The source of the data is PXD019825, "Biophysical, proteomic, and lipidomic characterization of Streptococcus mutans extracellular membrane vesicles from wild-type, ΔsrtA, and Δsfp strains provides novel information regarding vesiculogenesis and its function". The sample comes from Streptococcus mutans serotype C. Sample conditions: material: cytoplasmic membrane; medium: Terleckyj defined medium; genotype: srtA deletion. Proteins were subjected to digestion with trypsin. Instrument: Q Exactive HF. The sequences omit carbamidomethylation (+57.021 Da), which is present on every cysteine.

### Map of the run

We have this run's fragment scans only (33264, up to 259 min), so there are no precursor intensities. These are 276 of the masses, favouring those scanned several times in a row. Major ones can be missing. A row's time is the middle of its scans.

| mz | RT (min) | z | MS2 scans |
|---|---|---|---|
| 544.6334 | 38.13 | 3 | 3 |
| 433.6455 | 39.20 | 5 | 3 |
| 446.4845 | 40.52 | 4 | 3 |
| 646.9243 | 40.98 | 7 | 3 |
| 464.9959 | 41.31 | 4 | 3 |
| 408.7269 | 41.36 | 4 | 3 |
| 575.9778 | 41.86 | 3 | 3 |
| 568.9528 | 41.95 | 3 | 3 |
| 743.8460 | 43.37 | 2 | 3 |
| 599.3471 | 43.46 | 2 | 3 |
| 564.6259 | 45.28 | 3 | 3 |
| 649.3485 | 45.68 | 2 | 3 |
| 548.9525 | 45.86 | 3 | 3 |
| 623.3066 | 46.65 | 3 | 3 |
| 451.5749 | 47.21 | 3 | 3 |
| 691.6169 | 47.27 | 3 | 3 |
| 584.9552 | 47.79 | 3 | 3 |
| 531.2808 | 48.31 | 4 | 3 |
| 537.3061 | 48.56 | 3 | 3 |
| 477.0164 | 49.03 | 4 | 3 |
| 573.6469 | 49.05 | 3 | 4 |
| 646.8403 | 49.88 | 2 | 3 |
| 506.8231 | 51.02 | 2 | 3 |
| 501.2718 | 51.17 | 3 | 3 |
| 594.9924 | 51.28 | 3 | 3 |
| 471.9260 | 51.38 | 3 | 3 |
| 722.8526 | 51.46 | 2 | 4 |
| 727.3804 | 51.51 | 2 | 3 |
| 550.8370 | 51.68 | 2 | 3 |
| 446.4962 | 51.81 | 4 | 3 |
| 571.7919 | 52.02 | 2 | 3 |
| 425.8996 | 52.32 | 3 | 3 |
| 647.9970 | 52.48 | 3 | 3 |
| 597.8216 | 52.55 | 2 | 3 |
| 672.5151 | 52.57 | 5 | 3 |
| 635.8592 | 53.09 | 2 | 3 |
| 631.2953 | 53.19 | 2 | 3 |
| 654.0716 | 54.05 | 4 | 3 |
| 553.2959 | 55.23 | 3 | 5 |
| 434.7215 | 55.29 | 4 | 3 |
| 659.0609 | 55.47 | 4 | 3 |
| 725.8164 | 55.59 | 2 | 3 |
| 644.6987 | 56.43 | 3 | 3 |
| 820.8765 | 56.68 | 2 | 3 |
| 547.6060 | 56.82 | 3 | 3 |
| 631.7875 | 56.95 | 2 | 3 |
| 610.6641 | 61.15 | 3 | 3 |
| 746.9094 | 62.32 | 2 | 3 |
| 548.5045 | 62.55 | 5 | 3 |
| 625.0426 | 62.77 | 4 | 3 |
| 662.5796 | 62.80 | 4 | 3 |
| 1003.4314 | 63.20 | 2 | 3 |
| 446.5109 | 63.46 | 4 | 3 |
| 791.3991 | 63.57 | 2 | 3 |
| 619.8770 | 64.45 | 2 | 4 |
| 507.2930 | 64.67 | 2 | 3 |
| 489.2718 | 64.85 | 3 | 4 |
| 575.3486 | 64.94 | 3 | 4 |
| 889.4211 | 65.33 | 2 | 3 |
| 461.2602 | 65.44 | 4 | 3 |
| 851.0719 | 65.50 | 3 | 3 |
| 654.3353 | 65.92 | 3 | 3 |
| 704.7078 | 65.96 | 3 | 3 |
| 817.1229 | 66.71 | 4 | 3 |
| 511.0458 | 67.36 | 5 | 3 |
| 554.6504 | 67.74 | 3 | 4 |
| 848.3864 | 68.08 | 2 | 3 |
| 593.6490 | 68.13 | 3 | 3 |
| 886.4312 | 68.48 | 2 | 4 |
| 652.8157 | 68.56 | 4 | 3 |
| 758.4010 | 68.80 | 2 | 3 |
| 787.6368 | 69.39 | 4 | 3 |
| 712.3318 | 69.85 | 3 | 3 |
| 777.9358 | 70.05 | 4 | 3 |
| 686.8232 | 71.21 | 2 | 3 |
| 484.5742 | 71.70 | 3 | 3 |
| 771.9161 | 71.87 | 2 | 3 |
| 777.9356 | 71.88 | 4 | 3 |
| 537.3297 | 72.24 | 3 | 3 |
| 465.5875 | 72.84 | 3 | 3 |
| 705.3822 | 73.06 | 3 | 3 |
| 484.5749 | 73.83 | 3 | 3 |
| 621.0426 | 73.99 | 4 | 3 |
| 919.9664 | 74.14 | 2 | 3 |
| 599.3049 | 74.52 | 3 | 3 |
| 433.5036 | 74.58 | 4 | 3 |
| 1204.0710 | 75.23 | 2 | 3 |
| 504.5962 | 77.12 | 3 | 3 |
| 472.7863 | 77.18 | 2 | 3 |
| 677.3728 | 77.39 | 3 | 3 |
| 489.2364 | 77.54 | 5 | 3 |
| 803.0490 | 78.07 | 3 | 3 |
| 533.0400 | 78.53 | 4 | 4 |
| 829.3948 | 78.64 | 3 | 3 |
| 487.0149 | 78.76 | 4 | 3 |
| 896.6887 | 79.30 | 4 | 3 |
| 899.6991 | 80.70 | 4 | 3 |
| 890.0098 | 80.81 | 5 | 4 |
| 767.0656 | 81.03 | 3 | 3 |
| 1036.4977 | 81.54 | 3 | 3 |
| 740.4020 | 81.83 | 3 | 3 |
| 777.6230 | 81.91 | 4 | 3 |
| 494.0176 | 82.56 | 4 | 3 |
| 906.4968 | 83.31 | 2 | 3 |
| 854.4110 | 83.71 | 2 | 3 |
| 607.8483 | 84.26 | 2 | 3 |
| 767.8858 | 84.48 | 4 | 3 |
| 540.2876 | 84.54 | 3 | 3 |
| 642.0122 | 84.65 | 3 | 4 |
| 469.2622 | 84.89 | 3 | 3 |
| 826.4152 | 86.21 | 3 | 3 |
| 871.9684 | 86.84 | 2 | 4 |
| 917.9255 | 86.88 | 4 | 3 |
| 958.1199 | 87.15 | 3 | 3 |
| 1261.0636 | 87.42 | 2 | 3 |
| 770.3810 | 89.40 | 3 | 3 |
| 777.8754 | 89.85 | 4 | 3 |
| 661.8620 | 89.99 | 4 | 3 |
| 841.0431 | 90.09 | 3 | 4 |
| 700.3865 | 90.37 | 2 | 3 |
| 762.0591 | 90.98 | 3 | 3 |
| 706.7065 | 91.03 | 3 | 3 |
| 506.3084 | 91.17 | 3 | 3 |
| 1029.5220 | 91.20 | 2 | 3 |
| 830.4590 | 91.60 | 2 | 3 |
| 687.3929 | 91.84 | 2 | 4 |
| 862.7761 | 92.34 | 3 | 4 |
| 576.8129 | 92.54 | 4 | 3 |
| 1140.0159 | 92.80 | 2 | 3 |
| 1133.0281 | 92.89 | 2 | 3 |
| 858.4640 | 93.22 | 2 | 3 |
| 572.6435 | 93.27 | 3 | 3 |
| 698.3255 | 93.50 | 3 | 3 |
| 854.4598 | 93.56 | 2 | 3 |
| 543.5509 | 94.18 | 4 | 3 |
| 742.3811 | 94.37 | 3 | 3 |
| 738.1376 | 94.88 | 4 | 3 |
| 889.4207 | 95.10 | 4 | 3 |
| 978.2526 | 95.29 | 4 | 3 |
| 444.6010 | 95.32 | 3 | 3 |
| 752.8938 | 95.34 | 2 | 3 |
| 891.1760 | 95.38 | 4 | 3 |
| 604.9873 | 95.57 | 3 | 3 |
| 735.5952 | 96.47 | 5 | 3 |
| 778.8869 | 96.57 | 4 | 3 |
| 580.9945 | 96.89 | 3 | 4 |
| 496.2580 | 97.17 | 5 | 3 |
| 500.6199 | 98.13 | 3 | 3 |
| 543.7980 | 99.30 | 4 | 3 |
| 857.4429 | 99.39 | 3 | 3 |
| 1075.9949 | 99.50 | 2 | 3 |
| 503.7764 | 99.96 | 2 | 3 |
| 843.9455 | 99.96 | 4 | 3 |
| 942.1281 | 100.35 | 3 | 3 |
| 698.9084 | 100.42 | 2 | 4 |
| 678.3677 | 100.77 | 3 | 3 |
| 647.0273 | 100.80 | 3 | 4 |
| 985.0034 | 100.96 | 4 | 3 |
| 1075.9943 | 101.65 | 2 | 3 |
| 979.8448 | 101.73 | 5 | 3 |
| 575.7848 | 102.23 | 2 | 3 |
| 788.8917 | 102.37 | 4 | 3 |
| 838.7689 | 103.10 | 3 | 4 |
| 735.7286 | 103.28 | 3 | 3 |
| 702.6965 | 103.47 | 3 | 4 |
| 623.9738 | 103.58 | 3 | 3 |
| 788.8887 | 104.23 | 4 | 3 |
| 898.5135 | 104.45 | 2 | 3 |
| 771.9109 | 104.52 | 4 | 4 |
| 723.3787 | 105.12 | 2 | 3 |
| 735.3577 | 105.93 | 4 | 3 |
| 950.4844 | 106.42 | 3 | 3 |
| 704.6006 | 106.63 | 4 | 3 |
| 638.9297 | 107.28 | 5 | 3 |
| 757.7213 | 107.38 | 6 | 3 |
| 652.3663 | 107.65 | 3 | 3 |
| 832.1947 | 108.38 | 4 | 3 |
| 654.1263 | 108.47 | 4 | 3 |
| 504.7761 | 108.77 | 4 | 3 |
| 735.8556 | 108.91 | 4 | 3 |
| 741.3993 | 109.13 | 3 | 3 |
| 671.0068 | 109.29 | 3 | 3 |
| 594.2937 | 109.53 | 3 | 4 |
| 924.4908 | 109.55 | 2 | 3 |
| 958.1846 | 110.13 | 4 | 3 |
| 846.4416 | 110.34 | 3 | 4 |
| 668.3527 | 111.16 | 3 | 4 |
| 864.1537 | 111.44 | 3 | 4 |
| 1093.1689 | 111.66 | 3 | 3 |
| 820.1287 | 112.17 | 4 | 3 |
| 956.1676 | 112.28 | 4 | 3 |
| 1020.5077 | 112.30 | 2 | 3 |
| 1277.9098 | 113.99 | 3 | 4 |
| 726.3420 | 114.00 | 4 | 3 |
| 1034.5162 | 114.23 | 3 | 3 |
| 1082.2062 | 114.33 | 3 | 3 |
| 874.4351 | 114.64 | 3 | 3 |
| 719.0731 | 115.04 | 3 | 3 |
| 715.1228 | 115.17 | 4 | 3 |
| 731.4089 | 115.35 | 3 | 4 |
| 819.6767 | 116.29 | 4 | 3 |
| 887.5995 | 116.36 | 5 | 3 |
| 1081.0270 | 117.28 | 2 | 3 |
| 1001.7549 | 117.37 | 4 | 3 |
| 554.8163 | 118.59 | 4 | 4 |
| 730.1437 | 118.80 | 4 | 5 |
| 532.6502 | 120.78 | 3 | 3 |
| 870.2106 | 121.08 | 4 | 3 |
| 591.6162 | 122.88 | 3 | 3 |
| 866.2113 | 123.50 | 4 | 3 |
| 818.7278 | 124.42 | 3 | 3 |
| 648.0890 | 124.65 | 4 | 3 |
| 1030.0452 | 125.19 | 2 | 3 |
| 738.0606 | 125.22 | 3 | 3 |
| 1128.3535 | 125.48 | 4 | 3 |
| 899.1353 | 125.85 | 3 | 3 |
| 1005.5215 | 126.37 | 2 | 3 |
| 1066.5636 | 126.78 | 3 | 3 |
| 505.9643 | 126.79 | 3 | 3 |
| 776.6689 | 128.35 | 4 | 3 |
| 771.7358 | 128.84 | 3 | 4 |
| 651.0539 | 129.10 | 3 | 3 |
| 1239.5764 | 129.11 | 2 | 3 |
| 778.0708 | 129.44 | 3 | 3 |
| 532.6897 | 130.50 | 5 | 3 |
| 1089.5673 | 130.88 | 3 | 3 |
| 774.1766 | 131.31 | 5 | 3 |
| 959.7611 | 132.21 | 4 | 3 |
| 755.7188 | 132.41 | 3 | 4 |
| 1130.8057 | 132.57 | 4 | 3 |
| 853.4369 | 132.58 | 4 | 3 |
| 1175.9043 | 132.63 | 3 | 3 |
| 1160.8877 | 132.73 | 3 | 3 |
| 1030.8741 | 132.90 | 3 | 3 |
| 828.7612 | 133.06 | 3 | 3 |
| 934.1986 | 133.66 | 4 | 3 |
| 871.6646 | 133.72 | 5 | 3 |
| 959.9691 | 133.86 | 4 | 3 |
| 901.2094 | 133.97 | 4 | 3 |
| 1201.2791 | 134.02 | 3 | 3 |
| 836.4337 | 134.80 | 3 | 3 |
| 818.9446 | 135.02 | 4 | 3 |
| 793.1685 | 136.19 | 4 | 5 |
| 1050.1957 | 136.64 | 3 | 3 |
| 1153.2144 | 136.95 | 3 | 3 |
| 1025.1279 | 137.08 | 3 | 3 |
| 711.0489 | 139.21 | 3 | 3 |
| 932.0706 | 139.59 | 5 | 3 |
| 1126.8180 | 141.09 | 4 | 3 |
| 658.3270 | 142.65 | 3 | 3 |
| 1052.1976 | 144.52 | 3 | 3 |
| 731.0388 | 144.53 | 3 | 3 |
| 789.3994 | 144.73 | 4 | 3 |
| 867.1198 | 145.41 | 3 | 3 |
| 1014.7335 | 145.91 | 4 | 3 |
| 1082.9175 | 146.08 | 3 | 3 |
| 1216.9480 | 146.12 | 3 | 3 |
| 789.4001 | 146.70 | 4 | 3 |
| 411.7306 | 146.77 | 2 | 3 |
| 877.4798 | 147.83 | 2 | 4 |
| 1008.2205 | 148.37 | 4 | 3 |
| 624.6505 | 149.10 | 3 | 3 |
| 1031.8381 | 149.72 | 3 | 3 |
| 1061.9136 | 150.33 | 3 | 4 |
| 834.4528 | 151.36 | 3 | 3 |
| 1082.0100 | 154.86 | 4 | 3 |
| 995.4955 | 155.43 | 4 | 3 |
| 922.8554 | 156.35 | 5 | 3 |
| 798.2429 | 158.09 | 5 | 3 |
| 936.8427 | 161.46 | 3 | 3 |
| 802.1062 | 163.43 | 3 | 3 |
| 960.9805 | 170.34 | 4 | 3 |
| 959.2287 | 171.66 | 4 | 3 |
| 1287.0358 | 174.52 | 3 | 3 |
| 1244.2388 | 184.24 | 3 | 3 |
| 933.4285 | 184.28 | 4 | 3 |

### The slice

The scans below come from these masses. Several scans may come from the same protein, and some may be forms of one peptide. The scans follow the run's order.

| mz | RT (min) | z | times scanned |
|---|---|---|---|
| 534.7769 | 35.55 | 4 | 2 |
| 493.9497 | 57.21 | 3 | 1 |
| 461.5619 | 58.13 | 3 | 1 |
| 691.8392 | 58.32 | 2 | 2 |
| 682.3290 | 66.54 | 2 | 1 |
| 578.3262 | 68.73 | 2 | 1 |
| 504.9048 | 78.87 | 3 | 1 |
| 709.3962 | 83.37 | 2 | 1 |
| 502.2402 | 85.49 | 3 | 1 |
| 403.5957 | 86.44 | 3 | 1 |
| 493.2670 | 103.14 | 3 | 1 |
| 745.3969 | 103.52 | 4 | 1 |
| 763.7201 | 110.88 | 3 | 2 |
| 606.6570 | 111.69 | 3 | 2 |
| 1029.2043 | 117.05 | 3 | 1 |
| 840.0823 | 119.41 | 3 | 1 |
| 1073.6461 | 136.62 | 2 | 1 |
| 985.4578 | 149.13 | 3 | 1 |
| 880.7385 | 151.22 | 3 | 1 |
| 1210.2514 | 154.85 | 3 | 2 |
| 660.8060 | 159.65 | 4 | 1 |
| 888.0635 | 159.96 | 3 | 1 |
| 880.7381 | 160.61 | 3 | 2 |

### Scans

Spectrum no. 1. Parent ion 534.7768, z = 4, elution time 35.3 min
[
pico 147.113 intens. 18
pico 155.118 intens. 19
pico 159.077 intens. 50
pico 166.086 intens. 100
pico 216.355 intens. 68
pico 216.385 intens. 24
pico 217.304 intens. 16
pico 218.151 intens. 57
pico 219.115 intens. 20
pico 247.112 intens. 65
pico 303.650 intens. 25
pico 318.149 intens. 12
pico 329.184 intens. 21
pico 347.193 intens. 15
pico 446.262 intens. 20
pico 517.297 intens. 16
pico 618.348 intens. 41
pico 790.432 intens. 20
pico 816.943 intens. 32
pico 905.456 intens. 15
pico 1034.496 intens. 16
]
Suggested sequence: SAVM[+15.9949]VGLKDGKEDTATAVEAK
Confidence: almost certain, 99%
Could also be: none found
Source protein: ABC transporter substrate-binding protein (IGS65_000420, A0AAX1K2I9)
Annotation: y1 147.11 | b2 159.08 | y2 218.15 | int. VM[+15.9949]-CO 219.12 | int. VM[+15.9949] 247.11 | int. AVM[+15.9949] 318.15 | y3-H2O 329.18 | y3 347.19 | y4 446.26 | y5 517.30 | y6 618.35 | y8 790.43 | y9 905.46 | y10 1034.50

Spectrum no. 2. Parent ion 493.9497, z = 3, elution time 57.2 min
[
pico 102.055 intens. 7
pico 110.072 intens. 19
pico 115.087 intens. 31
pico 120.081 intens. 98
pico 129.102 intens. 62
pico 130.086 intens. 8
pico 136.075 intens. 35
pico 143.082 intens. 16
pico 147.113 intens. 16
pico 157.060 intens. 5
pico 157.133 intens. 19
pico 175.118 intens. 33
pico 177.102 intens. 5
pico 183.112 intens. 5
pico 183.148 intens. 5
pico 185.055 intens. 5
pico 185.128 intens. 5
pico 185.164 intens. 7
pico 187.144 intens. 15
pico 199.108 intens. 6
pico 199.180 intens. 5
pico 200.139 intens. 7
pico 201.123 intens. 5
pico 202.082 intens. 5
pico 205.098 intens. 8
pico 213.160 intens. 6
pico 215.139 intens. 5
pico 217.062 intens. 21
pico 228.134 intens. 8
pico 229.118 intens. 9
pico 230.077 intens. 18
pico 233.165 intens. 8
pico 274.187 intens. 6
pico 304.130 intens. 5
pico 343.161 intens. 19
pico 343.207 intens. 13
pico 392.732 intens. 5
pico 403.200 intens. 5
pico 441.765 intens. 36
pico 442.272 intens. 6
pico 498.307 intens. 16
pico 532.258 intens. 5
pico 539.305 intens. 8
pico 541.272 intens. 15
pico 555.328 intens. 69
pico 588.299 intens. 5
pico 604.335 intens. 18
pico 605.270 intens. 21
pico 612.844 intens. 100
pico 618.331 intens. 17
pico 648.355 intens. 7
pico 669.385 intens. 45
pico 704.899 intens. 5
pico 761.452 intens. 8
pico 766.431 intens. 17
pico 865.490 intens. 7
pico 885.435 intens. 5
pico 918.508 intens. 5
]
Suggested sequence: AAIDNIVNLGRPAR
Confidence: almost certain, 99%
Could also be: none found
Source protein: Bifunctional protein PyrR (pyrR, Q8DUP7)
Annotation: a2 115.09 | b2 143.08 | int. AI-CO 157.13 | y1 175.12 | int. AI 185.13 | int. IV-CO 185.16 | int. NI-CO 200.14 | int. ID-CO 201.12 | int. DN-CO 202.08 | int. IV 213.16 | int. NI 228.13 | int. ID 229.12 | int. DN 230.08 | int. IDN 343.16 | y3 343.21 | y8^2 441.77 | y9^2 498.31 | y5-NH3 539.31 | y10^2 555.33 | y11-NH3^2 604.34 | y11^2 612.84 | y12^2 669.39 | y13^2 704.90 | y7-NH3 766.43 | y8-NH3 865.49

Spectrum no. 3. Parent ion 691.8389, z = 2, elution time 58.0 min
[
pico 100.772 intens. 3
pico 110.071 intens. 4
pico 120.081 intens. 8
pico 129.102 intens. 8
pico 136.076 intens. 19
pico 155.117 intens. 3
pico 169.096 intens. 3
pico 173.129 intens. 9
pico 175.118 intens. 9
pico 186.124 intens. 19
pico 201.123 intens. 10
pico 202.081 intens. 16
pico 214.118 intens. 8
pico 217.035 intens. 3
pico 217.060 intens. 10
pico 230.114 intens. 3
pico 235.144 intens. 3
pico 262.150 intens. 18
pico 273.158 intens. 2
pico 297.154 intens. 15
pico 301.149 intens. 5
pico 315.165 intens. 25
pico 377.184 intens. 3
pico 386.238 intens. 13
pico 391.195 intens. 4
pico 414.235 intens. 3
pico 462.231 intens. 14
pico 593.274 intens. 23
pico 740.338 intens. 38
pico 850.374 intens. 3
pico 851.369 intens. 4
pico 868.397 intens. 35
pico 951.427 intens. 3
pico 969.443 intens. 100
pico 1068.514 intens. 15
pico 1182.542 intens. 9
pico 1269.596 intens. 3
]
Suggested sequence: LSNVTQFMAESR
Confidence: almost certain, 99%
Could also be: none found
Source protein: Peptide chain release factor 3 (prfC, Q8DV91)
Annotation: F immonium 120.08 | a2 173.13 | y1 175.12 | int. NV-CO 186.12 | b2 201.12 | int. SN 202.08 | int. NV 214.12 | int. TQ 230.11 | y2 262.15 | b3-H2O 297.15 | int. SNV 301.15 | b3 315.17 | int. TQF 377.18 | a4 386.24 | y3 391.20 | b4 414.24 | y4 462.23 | y5 593.27 | y6 740.34 | y7-NH3 851.37 | y7 868.40 | y8-H2O 951.43 | y8 969.44 | y9 1068.51 | y11 1269.60

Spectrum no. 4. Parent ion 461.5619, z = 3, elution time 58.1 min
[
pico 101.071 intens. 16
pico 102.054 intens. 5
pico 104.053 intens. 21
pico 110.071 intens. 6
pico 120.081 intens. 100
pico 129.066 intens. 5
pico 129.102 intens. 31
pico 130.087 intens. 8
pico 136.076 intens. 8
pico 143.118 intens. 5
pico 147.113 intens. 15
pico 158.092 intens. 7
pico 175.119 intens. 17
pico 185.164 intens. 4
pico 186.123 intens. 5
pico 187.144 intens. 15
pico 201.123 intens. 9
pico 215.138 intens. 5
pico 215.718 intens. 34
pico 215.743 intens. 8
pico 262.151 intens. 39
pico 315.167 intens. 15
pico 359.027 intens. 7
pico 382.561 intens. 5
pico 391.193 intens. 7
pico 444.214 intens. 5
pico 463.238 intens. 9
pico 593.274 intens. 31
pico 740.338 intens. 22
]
The same neutral mass as scan 3, in a different charge state and at about the same time. The peaks in common include that scan's b2, b3, y1, y2, y3, y5 and y6.
Suggested sequence: LSNVTQFMAESR
Confidence: almost certain, 99%
Could also be: none found
Source protein: Peptide chain release factor 3 (prfC, Q8DV91)
Annotation: Q immonium 101.07 | E immonium 102.05 | M immonium 104.05 | F immonium 120.08 | y1-NH3 158.09 | y1 175.12 | b2 201.12 | y2 262.15 | b3 315.17 | y3 391.19 | y4-H2O 444.21 | y5 593.27 | y6 740.34

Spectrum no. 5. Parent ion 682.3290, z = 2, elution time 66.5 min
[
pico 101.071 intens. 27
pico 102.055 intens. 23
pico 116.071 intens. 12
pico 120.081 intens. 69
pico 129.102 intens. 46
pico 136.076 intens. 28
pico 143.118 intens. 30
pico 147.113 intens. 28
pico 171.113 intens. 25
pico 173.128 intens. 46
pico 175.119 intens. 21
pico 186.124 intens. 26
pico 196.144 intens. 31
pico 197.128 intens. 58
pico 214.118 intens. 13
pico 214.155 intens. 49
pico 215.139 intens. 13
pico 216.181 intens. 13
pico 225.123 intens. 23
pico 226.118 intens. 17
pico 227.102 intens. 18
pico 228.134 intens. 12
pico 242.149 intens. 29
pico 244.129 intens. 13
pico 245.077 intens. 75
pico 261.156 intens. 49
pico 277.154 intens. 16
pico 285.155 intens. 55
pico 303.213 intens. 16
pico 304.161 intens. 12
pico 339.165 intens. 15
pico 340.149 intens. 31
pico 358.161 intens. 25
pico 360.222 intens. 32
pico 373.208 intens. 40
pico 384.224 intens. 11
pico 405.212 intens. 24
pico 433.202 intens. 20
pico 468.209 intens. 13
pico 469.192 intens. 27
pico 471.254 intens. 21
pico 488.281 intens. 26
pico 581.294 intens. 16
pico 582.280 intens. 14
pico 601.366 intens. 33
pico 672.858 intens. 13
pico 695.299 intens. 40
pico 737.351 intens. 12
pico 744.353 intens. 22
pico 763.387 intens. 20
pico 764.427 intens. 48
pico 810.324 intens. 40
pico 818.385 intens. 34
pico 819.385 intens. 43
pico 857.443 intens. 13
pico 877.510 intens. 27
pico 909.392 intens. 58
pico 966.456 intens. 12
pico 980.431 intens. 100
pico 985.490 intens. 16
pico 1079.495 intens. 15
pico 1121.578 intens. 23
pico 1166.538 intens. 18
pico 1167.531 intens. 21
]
Suggested sequence: GLNVAVDFDEER
Confidence: almost certain, 99%
Could also be: none found
Source protein: UDP-N-acetylglucosamine 1-carboxyvinyltransferase 1 (murA1, Q8DT57)
Annotation: E immonium 102.06 | F immonium 120.08 | a2 143.12 | b2 171.11 | y1 175.12 | b3 285.16 | y2 304.16 | b4 384.22 | y3 433.20 | y5 695.30 | y6 810.32 | y7 909.39 | y8 980.43 | y9 1079.50
Likely also present: QLDELYLQVNK/2 at m/z 681.87, with y1 147.11 | b2 242.15 | y2 261.16 | y3 360.22 | y4 488.28 | y5 601.37 | y6 764.43 | y7 877.51 | y9 1121.58

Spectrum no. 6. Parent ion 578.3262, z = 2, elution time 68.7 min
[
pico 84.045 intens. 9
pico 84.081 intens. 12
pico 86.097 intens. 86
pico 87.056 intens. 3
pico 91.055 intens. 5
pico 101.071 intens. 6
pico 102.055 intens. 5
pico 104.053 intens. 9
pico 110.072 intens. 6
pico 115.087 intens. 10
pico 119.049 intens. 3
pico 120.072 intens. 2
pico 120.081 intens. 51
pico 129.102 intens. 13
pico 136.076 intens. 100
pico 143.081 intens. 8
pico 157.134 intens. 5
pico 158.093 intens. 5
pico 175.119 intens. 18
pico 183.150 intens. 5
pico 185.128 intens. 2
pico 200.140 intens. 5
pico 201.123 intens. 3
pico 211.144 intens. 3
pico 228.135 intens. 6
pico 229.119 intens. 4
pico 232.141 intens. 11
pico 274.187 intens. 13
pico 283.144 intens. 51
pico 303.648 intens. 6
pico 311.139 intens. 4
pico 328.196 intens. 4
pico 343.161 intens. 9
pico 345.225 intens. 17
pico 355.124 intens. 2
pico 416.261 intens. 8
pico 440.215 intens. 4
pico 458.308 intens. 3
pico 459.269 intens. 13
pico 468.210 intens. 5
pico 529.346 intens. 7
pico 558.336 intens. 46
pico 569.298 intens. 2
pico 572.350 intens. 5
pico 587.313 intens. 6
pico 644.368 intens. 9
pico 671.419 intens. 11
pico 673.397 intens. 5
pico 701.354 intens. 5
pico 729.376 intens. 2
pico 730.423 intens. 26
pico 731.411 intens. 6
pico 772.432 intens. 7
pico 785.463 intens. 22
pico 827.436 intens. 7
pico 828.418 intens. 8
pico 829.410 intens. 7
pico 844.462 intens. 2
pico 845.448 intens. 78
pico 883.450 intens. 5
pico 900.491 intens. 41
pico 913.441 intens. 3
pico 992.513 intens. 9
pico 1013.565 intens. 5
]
Suggested sequence: AAIDNIVNLGR
Confidence: almost certain, 99%
Could also be: none found
Source protein: Bifunctional protein PyrR (pyrR, Q8DUP7)
Annotation: L/I immonium 86.10 | N immonium 87.06 | a2 115.09 | b2 143.08 | y1-NH3 158.09 | y1 175.12 | y2 232.14 | y3-NH3 328.20 | int. IDN 343.16 | y3 345.23 | y4 459.27 | b5-NH3 468.21 | y5 558.34 | y6 671.42 | y7 785.46 | y8 900.49 | y9 1013.57

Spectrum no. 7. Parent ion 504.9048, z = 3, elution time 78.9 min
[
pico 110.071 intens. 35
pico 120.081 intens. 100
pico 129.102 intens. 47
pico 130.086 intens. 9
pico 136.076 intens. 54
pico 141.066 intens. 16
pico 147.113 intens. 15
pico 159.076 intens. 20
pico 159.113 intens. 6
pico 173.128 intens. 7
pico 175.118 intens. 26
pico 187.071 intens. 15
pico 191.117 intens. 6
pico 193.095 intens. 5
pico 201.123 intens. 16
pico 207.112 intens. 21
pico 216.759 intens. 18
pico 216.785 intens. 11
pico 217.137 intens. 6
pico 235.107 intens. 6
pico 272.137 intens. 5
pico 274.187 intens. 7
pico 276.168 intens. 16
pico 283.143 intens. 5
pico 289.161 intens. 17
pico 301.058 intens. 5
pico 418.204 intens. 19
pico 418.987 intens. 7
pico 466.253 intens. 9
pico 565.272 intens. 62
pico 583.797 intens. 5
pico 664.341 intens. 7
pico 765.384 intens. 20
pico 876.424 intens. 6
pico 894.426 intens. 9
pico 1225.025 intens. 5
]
Suggested sequence: GESTMIETVFENR
Confidence: almost certain, 99%
Could also be: none found
Source protein: UDP-N-acetylglucosamine 1-carboxyvinyltransferase 1 (murA1, Q8DT57)
Annotation: F immonium 120.08 | a2 159.08 | int. TV-CO 173.13 | y1 175.12 | b2 187.07 | int. TV 201.12 | y2-NH3 272.14 | y4^2 283.14 | y2 289.16 | y3 418.20 | y4 565.27 | y5 664.34 | y6 765.38 | y7-H2O 876.42 | y7 894.43

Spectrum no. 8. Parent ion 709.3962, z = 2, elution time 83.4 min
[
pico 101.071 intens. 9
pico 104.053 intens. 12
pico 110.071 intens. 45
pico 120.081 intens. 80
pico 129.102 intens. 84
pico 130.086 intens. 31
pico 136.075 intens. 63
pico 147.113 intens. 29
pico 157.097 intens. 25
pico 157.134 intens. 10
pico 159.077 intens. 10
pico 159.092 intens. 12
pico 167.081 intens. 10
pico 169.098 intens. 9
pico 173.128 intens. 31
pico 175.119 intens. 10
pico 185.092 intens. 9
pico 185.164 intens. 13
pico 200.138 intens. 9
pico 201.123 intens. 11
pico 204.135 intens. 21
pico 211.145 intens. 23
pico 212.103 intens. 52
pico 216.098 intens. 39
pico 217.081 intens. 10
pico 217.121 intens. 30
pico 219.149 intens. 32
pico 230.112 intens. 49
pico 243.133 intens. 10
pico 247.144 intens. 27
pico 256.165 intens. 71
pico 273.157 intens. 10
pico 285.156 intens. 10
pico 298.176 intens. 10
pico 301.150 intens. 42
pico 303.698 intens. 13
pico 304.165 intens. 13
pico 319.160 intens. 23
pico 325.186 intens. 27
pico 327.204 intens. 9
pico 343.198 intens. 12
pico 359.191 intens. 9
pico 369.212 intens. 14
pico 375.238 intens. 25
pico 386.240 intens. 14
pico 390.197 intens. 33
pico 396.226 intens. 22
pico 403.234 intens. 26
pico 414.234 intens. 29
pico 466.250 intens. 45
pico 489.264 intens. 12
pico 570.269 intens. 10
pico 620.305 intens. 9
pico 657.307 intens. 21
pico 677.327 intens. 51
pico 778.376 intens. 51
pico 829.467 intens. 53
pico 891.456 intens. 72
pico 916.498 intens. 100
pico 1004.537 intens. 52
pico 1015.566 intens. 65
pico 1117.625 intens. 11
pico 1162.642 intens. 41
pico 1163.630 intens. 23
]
Suggested sequence: ASAALILTGMVADGK
Confidence: highly likely, 90%
Could also be: none found
Source protein: UDP-N-acetylglucosamine 1-carboxyvinyltransferase 1 (murA1, Q8DT57)
Annotation: M immonium 104.05 | y1-H2O 129.10 | y1-NH3 130.09 | y1 147.11 | b2 159.08 | y2 204.14 | b3-H2O 212.10 | b3 230.11 | int. AAL 256.17 | a4 273.16 | b4 301.15 | y3 319.16 | int. SAAL 343.20 | a5 386.24 | y4 390.20 | b5-H2O 396.23 | b5 414.23 | y5 489.26 | y6 620.31 | y7 677.33 | y8 778.38 | y9 891.46 | y10 1004.54 | y11 1117.63

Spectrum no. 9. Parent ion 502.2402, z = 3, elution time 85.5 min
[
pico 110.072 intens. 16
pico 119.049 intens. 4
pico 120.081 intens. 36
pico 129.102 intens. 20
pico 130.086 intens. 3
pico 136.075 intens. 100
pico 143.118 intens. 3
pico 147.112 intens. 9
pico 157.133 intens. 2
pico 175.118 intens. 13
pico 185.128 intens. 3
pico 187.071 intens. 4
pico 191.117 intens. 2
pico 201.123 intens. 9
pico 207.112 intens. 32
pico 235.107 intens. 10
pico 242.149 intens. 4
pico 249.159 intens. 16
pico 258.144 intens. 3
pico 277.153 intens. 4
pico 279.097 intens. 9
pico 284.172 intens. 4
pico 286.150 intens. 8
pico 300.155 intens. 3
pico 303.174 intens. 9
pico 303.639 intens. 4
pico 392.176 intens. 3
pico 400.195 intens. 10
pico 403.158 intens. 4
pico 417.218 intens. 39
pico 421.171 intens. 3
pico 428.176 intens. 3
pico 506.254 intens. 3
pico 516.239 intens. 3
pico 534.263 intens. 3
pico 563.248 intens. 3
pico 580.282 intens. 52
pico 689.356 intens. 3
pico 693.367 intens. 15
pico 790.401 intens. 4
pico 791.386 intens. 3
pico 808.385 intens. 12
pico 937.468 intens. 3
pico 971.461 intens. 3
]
Suggested sequence: SFEGLYDLYNQR
Confidence: almost certain, 99%
Could also be: none found
Source protein: Peptide chain release factor 3 (prfC, Q8DV91)
Annotation: F immonium 120.08 | Y immonium 136.08 | y1 175.12 | int. EG 187.07 | a2 207.11 | b2 235.11 | int. LY-CO 249.16 | int. LY 277.15 | int. YD 279.10 | y2-NH3 286.15 | int. EGL 300.16 | y2 303.17 | y3-NH3 400.20 | b4-H2O 403.16 | y3 417.22 | b4 421.17 | b5-H2O 516.24 | y4-NH3 563.25 | y4 580.28 | y5 693.37 | y6 808.39 | y7 971.46

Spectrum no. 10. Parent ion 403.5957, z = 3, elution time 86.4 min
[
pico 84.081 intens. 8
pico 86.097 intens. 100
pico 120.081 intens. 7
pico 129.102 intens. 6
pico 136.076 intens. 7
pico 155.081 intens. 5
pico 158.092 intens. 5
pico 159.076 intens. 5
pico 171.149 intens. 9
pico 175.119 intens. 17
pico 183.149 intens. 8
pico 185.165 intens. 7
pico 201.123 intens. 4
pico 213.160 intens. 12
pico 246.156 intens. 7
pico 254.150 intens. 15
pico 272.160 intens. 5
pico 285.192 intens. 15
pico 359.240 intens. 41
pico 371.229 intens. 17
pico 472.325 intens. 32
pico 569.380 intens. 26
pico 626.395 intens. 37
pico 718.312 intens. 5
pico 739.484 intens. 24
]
Suggested sequence: ASIVVLGPILAR
Confidence: almost certain, 99%
Could also be: none found
Source protein: UDP-N-acetylglucosamine 1-carboxyvinyltransferase 1 (murA1, Q8DT57)
Annotation: L/I immonium 86.10 | int. GP 155.08 | y1-NH3 158.09 | b2 159.08 | y1 175.12 | int. IV-CO 185.17 | int. SI 201.12 | int. IV 213.16 | y2 246.16 | b3-H2O 254.15 | b3 272.16 | y5^2 285.19 | y3 359.24 | b4 371.23 | y4 472.33 | y5 569.38 | y6 626.40 | y7 739.48

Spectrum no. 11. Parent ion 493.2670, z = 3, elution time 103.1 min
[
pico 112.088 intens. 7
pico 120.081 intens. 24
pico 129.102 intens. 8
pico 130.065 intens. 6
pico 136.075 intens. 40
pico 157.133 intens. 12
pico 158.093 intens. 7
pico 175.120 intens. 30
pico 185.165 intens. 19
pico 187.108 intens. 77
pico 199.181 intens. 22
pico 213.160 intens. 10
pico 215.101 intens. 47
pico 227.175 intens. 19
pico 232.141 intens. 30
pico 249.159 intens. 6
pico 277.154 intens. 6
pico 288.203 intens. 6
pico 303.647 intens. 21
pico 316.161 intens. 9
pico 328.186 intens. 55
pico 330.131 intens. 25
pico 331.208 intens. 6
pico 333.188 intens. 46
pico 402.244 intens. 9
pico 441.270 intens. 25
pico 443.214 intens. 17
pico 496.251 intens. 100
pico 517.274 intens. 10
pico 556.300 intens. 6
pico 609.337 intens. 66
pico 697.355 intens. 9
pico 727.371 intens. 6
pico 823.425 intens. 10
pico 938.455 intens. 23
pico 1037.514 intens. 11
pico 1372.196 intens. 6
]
Suggested sequence: DVILVDDVLYTGR
Confidence: almost certain, 99%
Could also be: none found
Source protein: Bifunctional protein PyrR (pyrR, Q8DUP7)
Annotation: R-NH3 immonium 112.09 | Y immonium 136.08 | y1-NH3 158.09 | y1 175.12 | int. VI-CO 185.17 | a2 187.11 | int. IL-CO 199.18 | int. VI 213.16 | b2 215.10 | int. IL 227.18 | y2 232.14 | int. LY-CO 249.16 | int. LY 277.15 | y3-NH3 316.16 | b3 328.19 | int. VDD 330.13 | y3 333.19 | b4 441.27 | int. LVDD 443.21 | y4 496.25 | y5 609.34 | y7 823.43 | y8 938.46 | y9 1037.51

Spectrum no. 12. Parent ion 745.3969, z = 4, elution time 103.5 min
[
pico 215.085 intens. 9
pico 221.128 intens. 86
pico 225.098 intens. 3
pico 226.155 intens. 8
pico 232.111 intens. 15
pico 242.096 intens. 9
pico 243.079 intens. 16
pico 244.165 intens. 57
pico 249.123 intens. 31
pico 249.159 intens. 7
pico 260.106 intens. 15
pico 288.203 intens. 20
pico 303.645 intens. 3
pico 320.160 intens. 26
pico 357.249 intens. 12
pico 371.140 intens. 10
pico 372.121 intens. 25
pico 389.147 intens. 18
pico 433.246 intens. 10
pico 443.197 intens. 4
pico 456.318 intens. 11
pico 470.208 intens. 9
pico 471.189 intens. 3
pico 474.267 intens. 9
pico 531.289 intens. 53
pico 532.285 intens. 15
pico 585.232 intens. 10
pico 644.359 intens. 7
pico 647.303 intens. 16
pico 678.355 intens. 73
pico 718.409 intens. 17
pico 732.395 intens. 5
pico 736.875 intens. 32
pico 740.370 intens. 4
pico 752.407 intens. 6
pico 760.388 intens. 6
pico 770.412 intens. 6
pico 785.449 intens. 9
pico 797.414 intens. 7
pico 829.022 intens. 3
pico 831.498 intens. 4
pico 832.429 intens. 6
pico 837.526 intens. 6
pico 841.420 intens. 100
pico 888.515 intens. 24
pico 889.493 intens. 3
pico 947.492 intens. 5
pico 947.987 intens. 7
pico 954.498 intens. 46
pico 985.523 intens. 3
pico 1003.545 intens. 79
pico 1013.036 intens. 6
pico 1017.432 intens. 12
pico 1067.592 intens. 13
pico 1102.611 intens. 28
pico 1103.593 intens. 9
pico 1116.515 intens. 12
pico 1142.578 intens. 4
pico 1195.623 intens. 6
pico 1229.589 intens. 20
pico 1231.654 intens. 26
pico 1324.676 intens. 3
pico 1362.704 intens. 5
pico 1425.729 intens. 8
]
Suggested sequence: TFAIISHPDAGKTTITEQLLYFGGEIR
Confidence: almost certain, 99%
Could also be: none found
Source protein: Peptide chain release factor 3 (prfC, Q8DV91)
Annotation: a2 221.13 | int. SH 225.10 | b2 249.12 | y2 288.20 | b3 320.16 | b4 433.25 | y4 474.27 | y5 531.29 | y6 678.36 | b7-H2O 752.41 | b7 770.41 | y7 841.42 | b18-H2O^2 947.49 | b18-NH3^2 947.99 | y8 954.50 | b19^2 1013.04 | y9 1067.59 | y12 1425.73

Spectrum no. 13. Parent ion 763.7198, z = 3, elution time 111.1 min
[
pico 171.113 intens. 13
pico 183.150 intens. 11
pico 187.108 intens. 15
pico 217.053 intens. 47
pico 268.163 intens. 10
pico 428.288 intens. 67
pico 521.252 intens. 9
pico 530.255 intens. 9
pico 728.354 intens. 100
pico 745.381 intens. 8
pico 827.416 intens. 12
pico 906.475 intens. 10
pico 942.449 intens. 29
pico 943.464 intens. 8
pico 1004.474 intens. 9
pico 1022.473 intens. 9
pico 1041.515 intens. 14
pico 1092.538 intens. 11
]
Suggested sequence: VSVEDDYTLIIVDVPTPEER
Confidence: highly likely, 90%
Could also be: none found
Source protein: Magnesium transporter CorA family protein (IGS65_009190, A0AAX1K2B5)
Annotation: b2 187.11 | b3-H2O 268.16 | b5 530.26 | y6 728.35 | y7 827.42 | y8 942.45 | b9-H2O 1004.47 | b9 1022.47 | y9 1041.52

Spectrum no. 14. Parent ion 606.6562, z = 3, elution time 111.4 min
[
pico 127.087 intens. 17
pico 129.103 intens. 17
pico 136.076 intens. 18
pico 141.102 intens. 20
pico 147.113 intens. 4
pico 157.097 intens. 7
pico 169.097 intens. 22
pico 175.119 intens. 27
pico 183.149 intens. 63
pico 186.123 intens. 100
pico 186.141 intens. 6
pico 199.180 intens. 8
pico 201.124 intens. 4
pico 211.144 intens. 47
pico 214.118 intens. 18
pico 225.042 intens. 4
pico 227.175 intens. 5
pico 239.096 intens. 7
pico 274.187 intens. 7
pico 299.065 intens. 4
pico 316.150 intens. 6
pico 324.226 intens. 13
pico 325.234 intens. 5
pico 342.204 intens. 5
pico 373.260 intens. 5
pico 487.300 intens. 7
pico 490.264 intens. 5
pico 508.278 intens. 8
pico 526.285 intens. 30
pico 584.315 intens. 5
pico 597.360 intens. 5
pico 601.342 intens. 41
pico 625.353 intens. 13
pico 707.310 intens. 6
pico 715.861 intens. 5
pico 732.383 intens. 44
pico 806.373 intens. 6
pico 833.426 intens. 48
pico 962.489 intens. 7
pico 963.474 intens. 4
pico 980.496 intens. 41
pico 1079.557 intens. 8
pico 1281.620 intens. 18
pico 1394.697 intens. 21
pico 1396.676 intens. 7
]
Suggested sequence: NVPILSDVFTMNNVVR
Confidence: almost certain, 99%
Could also be: none found
Source protein: UDP-N-acetylglucosamine 1-carboxyvinyltransferase 1 (murA1, Q8DT57)
Annotation: y1 175.12 | int. PI-CO 183.15 | a2 186.12 | int. IL-CO 199.18 | int. LS 201.12 | int. PI 211.14 | b2 214.12 | int. IL 227.18 | y2 274.19 | int. LSD 316.15 | int. PIL 324.23 | y3 373.26 | y4 487.30 | int. PILSD 526.29 | y5-NH3 584.32 | y5 601.34 | int. PILSDV 625.35 | y6 732.38 | y7 833.43 | y8-H2O 962.49 | y8-NH3 963.47 | y8 980.50 | y9 1079.56 | y11 1281.62 | y12 1394.70

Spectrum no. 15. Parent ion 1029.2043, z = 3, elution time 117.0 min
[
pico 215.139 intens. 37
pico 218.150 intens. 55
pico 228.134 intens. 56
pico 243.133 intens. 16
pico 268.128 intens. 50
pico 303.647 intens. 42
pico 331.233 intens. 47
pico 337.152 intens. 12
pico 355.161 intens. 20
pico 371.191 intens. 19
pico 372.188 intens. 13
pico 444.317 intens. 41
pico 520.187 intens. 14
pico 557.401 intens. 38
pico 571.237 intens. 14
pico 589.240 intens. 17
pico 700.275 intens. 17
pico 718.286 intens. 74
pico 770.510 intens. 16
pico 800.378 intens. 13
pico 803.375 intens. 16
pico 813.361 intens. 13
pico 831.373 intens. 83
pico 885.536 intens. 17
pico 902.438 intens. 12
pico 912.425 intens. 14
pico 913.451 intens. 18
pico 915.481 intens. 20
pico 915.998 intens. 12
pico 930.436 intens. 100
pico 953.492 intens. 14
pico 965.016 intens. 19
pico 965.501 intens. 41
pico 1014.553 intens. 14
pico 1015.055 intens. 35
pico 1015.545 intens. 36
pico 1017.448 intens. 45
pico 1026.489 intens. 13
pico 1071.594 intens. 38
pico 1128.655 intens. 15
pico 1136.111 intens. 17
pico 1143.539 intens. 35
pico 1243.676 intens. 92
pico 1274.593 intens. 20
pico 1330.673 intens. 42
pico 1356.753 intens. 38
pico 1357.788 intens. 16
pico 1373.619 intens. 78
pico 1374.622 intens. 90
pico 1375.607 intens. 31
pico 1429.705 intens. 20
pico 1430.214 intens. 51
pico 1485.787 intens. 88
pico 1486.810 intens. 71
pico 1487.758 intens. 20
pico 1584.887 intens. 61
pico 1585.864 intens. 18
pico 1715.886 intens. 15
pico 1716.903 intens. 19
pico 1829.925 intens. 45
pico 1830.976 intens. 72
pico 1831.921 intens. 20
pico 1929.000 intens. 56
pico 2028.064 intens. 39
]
Suggested sequence: NIPTSSSEEIVVNMVEIDDKDNVLLLAK
Confidence: almost certain, 99%
Could also be: none found
Source protein: Bifunctional protein PyrR (pyrR, Q8DUP7)
Annotation: y2 218.15 | b2 228.13 | y3 331.23 | y4 444.32 | y5 557.40 | int. PTSSSE 589.24 | y7 770.51 | y8 885.54 | y16^2 915.48 | y26^3 953.49 | y17^2 965.02 | y18^2 1014.55 | y10 1128.66 | y11 1243.68 | y24^2 1330.67 | y12 1356.75 | y26^2 1429.71 | y26^2 13C 1430.21 | y13 1485.79 | y14 1584.89 | y15 1715.89 | y15 13C 1716.90 | y16 1829.93 | y17 1929.00 | y18 2028.06

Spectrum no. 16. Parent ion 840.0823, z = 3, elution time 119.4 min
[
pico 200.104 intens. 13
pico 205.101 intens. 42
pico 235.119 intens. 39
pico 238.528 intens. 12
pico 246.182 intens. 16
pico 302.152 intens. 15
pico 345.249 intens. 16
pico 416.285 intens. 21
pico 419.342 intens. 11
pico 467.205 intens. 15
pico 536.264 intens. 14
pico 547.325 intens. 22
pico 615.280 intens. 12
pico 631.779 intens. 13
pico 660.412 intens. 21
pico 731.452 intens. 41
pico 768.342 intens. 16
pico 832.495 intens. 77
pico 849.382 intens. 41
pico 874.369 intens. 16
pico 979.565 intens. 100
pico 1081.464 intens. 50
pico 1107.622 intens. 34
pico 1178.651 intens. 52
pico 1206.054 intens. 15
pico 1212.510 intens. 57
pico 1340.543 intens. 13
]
Suggested sequence: TMPHPGFPTDMQAQFTALMAVVK
Confidence: almost certain, 99%
Could also be: none found
Source protein: UDP-N-acetylglucosamine 1-carboxyvinyltransferase 1 (murA1, Q8DT57)
Annotation: int. QA 200.10 | a2 205.10 | int. PH 235.12 | y2 246.18 | a3 302.15 | y3 345.25 | y4 416.29 | b4 467.21 | int. PHPGF 536.26 | y5 547.33 | int. PGFPTD 615.28 | y6 660.41 | y7 731.45 | b7 768.34 | y8 832.50 | y9 979.57 | b10 1081.46 | y10 1107.62 | y11 1178.65 | b11 1212.51

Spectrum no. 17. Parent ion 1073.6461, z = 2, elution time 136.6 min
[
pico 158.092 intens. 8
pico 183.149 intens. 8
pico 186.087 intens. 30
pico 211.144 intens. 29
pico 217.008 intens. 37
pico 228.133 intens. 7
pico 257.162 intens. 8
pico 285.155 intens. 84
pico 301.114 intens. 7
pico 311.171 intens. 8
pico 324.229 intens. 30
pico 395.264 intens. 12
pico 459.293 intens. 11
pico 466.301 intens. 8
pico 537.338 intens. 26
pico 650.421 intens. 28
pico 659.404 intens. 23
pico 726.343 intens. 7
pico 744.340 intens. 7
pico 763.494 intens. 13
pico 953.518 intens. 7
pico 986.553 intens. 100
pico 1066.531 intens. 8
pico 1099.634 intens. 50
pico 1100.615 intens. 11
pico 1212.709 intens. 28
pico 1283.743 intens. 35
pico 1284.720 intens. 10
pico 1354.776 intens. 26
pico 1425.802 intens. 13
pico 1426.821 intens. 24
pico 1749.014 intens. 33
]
Suggested sequence: NAVLPLLAAAILPTEGQTLLK
Confidence: highly likely, 90%
Could also be: none found
Source protein: UDP-N-acetylglucosamine 1-carboxyvinyltransferase 1 (murA1, Q8DT57)
Annotation: a2 158.09 | int. LP-CO 183.15 | b2 186.09 | int. LP 211.14 | a3 257.16 | b3 285.16 | int. LPL 324.23 | int. PLLA 395.26 | int. PLLAA 466.30 | int. PLLAAA 537.34 | y6 659.40 | y9 986.55 | y10 1099.63 | y11 1212.71 | y12 1283.74 | y13 1354.78 | y14 1425.80 | y17 1749.01

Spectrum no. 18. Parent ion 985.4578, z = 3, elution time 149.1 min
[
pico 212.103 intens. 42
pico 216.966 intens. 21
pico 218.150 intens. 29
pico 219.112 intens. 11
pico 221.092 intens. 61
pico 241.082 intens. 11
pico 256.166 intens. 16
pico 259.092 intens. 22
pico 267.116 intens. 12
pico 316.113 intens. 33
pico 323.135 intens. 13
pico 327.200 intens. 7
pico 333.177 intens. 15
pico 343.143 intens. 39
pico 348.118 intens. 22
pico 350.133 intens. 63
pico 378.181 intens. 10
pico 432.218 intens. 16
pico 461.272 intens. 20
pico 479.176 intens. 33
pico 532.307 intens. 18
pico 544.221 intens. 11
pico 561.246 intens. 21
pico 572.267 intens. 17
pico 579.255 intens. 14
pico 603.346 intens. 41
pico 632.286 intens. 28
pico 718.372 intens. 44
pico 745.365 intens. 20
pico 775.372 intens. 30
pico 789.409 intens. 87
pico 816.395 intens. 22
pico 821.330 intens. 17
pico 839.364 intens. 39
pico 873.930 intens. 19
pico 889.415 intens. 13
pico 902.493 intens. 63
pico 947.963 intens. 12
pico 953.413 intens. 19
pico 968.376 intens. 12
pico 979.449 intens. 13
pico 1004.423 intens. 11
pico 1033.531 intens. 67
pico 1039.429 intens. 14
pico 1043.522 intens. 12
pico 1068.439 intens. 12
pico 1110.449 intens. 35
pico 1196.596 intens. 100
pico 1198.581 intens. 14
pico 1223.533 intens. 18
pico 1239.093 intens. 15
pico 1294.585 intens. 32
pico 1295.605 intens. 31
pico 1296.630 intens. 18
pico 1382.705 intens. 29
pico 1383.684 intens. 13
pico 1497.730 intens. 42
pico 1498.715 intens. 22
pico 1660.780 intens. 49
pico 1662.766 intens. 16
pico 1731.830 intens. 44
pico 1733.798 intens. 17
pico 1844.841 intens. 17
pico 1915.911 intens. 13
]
Suggested sequence: YGEEPNMFAALAYDSVYMIADAAKDAK
Confidence: almost certain, 99%
Could also be: none found
Source protein: ABC transporter substrate-binding protein (IGS65_000420, A0AAX1K2I9)
Annotation: int. PN 212.10 | y2 218.15 | int. FA 219.11 | b2 221.09 | int. EE-H2O 241.08 | int. AAL 256.17 | int. EE 259.09 | int. GEE 316.11 | int. AALA 327.20 | y3 333.18 | int. PNM 343.14 | b3 350.13 | y4 461.27 | b4 479.18 | y5 532.31 | int. PNMFA 561.25 | y6 603.35 | int. PNMFAA 632.29 | y7 718.37 | y8 789.41 | y9 902.49 | b8 968.38 | precursor-H2O^3 979.45 | y10 1033.53 | b9 1039.43 | b10 1110.45 | y11 1196.60 | b11 1223.53 | b12 1294.59 | y13 1382.71 | y14 1497.73 | y15 1660.78 | y16 1731.83 | y18 1915.91

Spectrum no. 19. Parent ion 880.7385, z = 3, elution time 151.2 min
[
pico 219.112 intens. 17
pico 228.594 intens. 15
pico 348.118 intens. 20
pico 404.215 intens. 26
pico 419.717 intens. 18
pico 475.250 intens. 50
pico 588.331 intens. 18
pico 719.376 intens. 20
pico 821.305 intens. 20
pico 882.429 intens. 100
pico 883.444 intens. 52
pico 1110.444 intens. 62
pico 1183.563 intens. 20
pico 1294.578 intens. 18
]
Relative to scan 18, this peptide measures about 314.16 Da lighter. The peaks in common include that scan's b10 and b12. Moved by the same mass: that scan's y7 to 404.22 (y4 here), y8 to 475.25 (y5 here), y9 to 588.33 (y6 here), y10 to 719.38 (y7 here), y11 to 882.43 (y8 here).
Suggested sequence: YGEEPNMFAALAYDSVYMIADAAK
Confidence: highly likely, 90%
Could also be: none found
Source protein: ABC transporter substrate-binding protein (IGS65_000420, A0AAX1K2I9)
Annotation: int. FA 219.11 | y4 404.22 | y5 475.25 | y6 588.33 | y7 719.38 | b7 821.31 | y8 882.43 | b10 1110.44 | y11 1183.56 | b12 1294.58

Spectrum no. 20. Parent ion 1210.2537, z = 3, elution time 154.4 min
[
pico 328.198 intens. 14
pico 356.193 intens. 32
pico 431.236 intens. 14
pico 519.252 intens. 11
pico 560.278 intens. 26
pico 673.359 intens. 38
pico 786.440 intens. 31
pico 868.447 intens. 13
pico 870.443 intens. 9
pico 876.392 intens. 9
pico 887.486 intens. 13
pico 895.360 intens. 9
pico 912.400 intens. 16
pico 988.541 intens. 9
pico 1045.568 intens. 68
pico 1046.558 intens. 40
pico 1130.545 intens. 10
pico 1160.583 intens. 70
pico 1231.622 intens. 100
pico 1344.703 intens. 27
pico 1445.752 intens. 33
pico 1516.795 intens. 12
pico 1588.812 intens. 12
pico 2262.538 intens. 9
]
Suggested sequence: GANIYMDFPSVGATQNLMMAATLADGTTIIENAAR
Confidence: highly likely, 90%
Could also be: none found
Source protein: UDP-N-acetylglucosamine 1-carboxyvinyltransferase 1 (murA1, Q8DT57)
Annotation: a4 328.20 | b4 356.19 | y4 431.24 | b5 519.25 | y5 560.28 | y6 673.36 | y7 786.44 | y8 887.49 | b8-NH3 895.36 | b8 912.40 | y9 988.54 | y10 1045.57 | y11 1160.58 | y12 1231.62 | y13 1344.70 | y14 1445.75 | y15 1516.80

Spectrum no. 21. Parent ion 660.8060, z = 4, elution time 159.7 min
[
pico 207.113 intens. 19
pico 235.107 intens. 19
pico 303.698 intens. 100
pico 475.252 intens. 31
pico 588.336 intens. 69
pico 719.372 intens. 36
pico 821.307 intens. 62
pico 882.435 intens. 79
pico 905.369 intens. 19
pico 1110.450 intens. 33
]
Same neutral mass as scan 19, at another charge, but 8 min later. Recurring here: scan 19's b7, b10, y5, y6, y7 and y8.
Suggested sequence: YGEEPNMFAALAYDSVYMIADAAK
Confidence: highly likely, 90%
Could also be: none found
Source protein: ABC transporter substrate-binding protein (IGS65_000420, A0AAX1K2I9)
Annotation: int. AY-CO 207.11 | int. AY 235.11 | y5 475.25 | y6 588.34 | y7 719.37 | b7 821.31 | y8 882.44 | b10 1110.45

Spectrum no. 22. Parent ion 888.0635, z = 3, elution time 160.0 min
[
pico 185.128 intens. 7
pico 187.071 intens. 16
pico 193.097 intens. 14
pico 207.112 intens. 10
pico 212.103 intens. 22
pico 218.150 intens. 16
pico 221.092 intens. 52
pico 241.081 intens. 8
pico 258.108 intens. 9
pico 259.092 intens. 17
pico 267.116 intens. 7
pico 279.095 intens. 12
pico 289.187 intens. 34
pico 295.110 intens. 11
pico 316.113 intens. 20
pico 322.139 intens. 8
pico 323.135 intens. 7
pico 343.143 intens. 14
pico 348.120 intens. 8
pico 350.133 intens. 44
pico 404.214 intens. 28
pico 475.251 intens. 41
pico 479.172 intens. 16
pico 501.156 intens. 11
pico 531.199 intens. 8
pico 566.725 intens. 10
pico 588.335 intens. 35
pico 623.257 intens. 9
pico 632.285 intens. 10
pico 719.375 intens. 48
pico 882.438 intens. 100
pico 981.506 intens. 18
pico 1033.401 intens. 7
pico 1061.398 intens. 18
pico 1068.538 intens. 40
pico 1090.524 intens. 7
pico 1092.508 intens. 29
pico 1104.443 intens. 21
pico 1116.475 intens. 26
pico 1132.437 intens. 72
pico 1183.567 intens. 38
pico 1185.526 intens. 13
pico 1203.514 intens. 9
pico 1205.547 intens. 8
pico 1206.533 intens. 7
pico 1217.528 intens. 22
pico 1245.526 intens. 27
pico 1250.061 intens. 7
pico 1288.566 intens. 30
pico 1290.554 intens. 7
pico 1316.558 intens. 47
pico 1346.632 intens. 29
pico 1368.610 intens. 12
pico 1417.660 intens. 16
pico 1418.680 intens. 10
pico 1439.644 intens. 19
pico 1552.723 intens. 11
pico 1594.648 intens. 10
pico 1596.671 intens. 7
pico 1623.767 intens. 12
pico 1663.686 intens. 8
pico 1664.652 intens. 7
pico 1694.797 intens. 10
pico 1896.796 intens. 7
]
Suggested sequence: none found

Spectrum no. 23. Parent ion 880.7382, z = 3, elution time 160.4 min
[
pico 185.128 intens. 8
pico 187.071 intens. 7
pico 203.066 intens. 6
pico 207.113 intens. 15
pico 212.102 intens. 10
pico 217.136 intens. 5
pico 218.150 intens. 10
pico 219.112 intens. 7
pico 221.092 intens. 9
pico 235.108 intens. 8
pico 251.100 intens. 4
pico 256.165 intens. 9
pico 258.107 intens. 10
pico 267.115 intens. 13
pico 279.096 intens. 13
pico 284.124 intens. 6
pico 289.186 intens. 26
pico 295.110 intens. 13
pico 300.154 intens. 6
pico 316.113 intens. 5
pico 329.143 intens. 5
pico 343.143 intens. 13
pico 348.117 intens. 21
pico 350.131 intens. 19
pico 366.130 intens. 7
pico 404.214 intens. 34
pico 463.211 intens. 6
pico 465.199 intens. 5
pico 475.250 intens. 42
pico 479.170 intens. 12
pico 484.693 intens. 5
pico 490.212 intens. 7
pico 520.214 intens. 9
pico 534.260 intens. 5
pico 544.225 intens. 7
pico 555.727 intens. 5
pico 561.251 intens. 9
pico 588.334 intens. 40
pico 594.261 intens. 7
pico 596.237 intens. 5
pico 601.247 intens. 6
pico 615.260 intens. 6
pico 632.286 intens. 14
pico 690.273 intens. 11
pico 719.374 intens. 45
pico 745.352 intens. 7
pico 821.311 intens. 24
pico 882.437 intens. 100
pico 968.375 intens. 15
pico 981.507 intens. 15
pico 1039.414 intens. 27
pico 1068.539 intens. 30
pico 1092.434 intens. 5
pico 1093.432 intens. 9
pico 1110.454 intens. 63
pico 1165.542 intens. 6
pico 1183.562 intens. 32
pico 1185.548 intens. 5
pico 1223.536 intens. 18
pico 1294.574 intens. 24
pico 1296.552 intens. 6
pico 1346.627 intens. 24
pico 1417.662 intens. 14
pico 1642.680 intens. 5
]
Same precursor as scan 19, but 9 min later. The peaks in common include scan 19's b10, b12, y4, y5, y6, y7, y8 and y11.
Suggested sequence: YGEEPNMFAALAYDSVYMIADAAK
Confidence: almost certain, 99%
Could also be: none found
Source protein: ABC transporter substrate-binding protein (IGS65_000420, A0AAX1K2I9)
Annotation: int. AL 185.13 | int. GE 187.07 | int. DS 203.07 | int. AY-CO 207.11 | int. PN 212.10 | y2 218.15 | int. FA 219.11 | b2 221.09 | int. AY 235.11 | int. YD-CO 251.10 | int. AAL 256.17 | int. ADA 258.11 | int. YM-CO 267.12 | int. YD 279.10 | y3 289.19 | int. YM 295.11 | int. IAD 300.15 | int. GEE 316.11 | int. ADAA 329.14 | int. PNM 343.14 | int. YDS-H2O 348.12 | b3 350.13 | int. YDS 366.13 | y4 404.21 | int. YDSV 465.20 | y5 475.25 | int. PNMF 490.21 | int. PNMFA 561.25 | y6 588.33 | int. PNMFAA 632.29 | b6 690.27 | y7 719.37 | b7 821.31 | y8 882.44 | b8 968.38 | y9 981.51 | b9 1039.41 | y10 1068.54 | b10-H2O 1092.43 | b10-NH3 1093.43 | b10 1110.45 | y11 1183.56 | b11 1223.54 | b12 1294.57 | y12 1346.63 | y13 1417.66 | b15-NH3 1642.68

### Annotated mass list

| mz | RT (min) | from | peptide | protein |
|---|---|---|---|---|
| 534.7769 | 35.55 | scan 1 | SAVM[+15.9949]VGLKDGKEDTATAVEAK | ABC transporter substrate-binding protein (A0AAX1K2I9) |
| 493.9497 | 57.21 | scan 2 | AAIDNIVNLGRPAR | pyrR |
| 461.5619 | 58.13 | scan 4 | LSNVTQFMAESR | prfC |
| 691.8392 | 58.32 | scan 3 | LSNVTQFMAESR | prfC |
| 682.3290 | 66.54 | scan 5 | GLNVAVDFDEER | murA1 |
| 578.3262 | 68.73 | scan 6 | AAIDNIVNLGR | pyrR |
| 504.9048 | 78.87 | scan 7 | GESTMIETVFENR | murA1 |
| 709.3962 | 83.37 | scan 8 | ASAALILTGMVADGK | murA1 |
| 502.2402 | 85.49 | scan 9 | SFEGLYDLYNQR | prfC |
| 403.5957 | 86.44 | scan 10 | ASIVVLGPILAR | murA1 |
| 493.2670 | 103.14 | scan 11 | DVILVDDVLYTGR | pyrR |
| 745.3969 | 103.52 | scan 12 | TFAIISHPDAGKTTITEQLLYFGGEIR | prfC |
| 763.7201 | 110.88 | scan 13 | VSVEDDYTLIIVDVPTPEER | Magnesium transporter CorA family protein (A0AAX1K2B5) |
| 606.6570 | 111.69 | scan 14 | NVPILSDVFTMNNVVR | murA1 |
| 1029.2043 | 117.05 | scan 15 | NIPTSSSEEIVVNMVEIDDKDNVLLLAK | pyrR |
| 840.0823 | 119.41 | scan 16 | TMPHPGFPTDMQAQFTALMAVVK | murA1 |
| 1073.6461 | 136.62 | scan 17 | NAVLPLLAAAILPTEGQTLLK | murA1 |
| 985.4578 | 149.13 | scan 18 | YGEEPNMFAALAYDSVYMIADAAKDAK | ABC transporter substrate-binding protein (A0AAX1K2I9) |
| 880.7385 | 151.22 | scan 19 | YGEEPNMFAALAYDSVYMIADAAK | ABC transporter substrate-binding protein (A0AAX1K2I9) |
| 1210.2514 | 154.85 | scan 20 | GANIYMDFPSVGATQNLMMAATLADGTTIIENAAR | murA1 |
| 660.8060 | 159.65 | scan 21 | YGEEPNMFAALAYDSVYMIADAAK | ABC transporter substrate-binding protein (A0AAX1K2I9) |
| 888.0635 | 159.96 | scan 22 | no label | - |
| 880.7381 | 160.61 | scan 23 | YGEEPNMFAALAYDSVYMIADAAK | ABC transporter substrate-binding protein (A0AAX1K2I9) |

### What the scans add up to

- Scans 1, 18, 19, 21 and 23: 3 peptides of ABC transporter substrate-binding protein (IGS65_000420, A0AAX1K2I9). These scans cover residues 311-337 and 370-390 of its 390 residues.
- Scans 2, 6, 11 and 15: 4 peptides of Bifunctional protein PyrR (pyrR, Q8DUP7). These scans cover residues 92-104, 108-121 and 145-172 of its 176 residues.
- Scans 3, 4, 9 and 12: 3 peptides of Peptide chain release factor 3 (prfC, Q8DV91). These scans cover residues 12-38, 175-186 and 331-342 of its 514 residues.
- Scans 5, 7, 8, 10, 14, 16, 17 and 20: 8 peptides of UDP-N-acetylglucosamine 1-carboxyvinyltransferase 1 (murA1, Q8DT57). These scans cover residues 24-72, 97-108, 157-191, 300-335 and 376-390 of its 423 residues.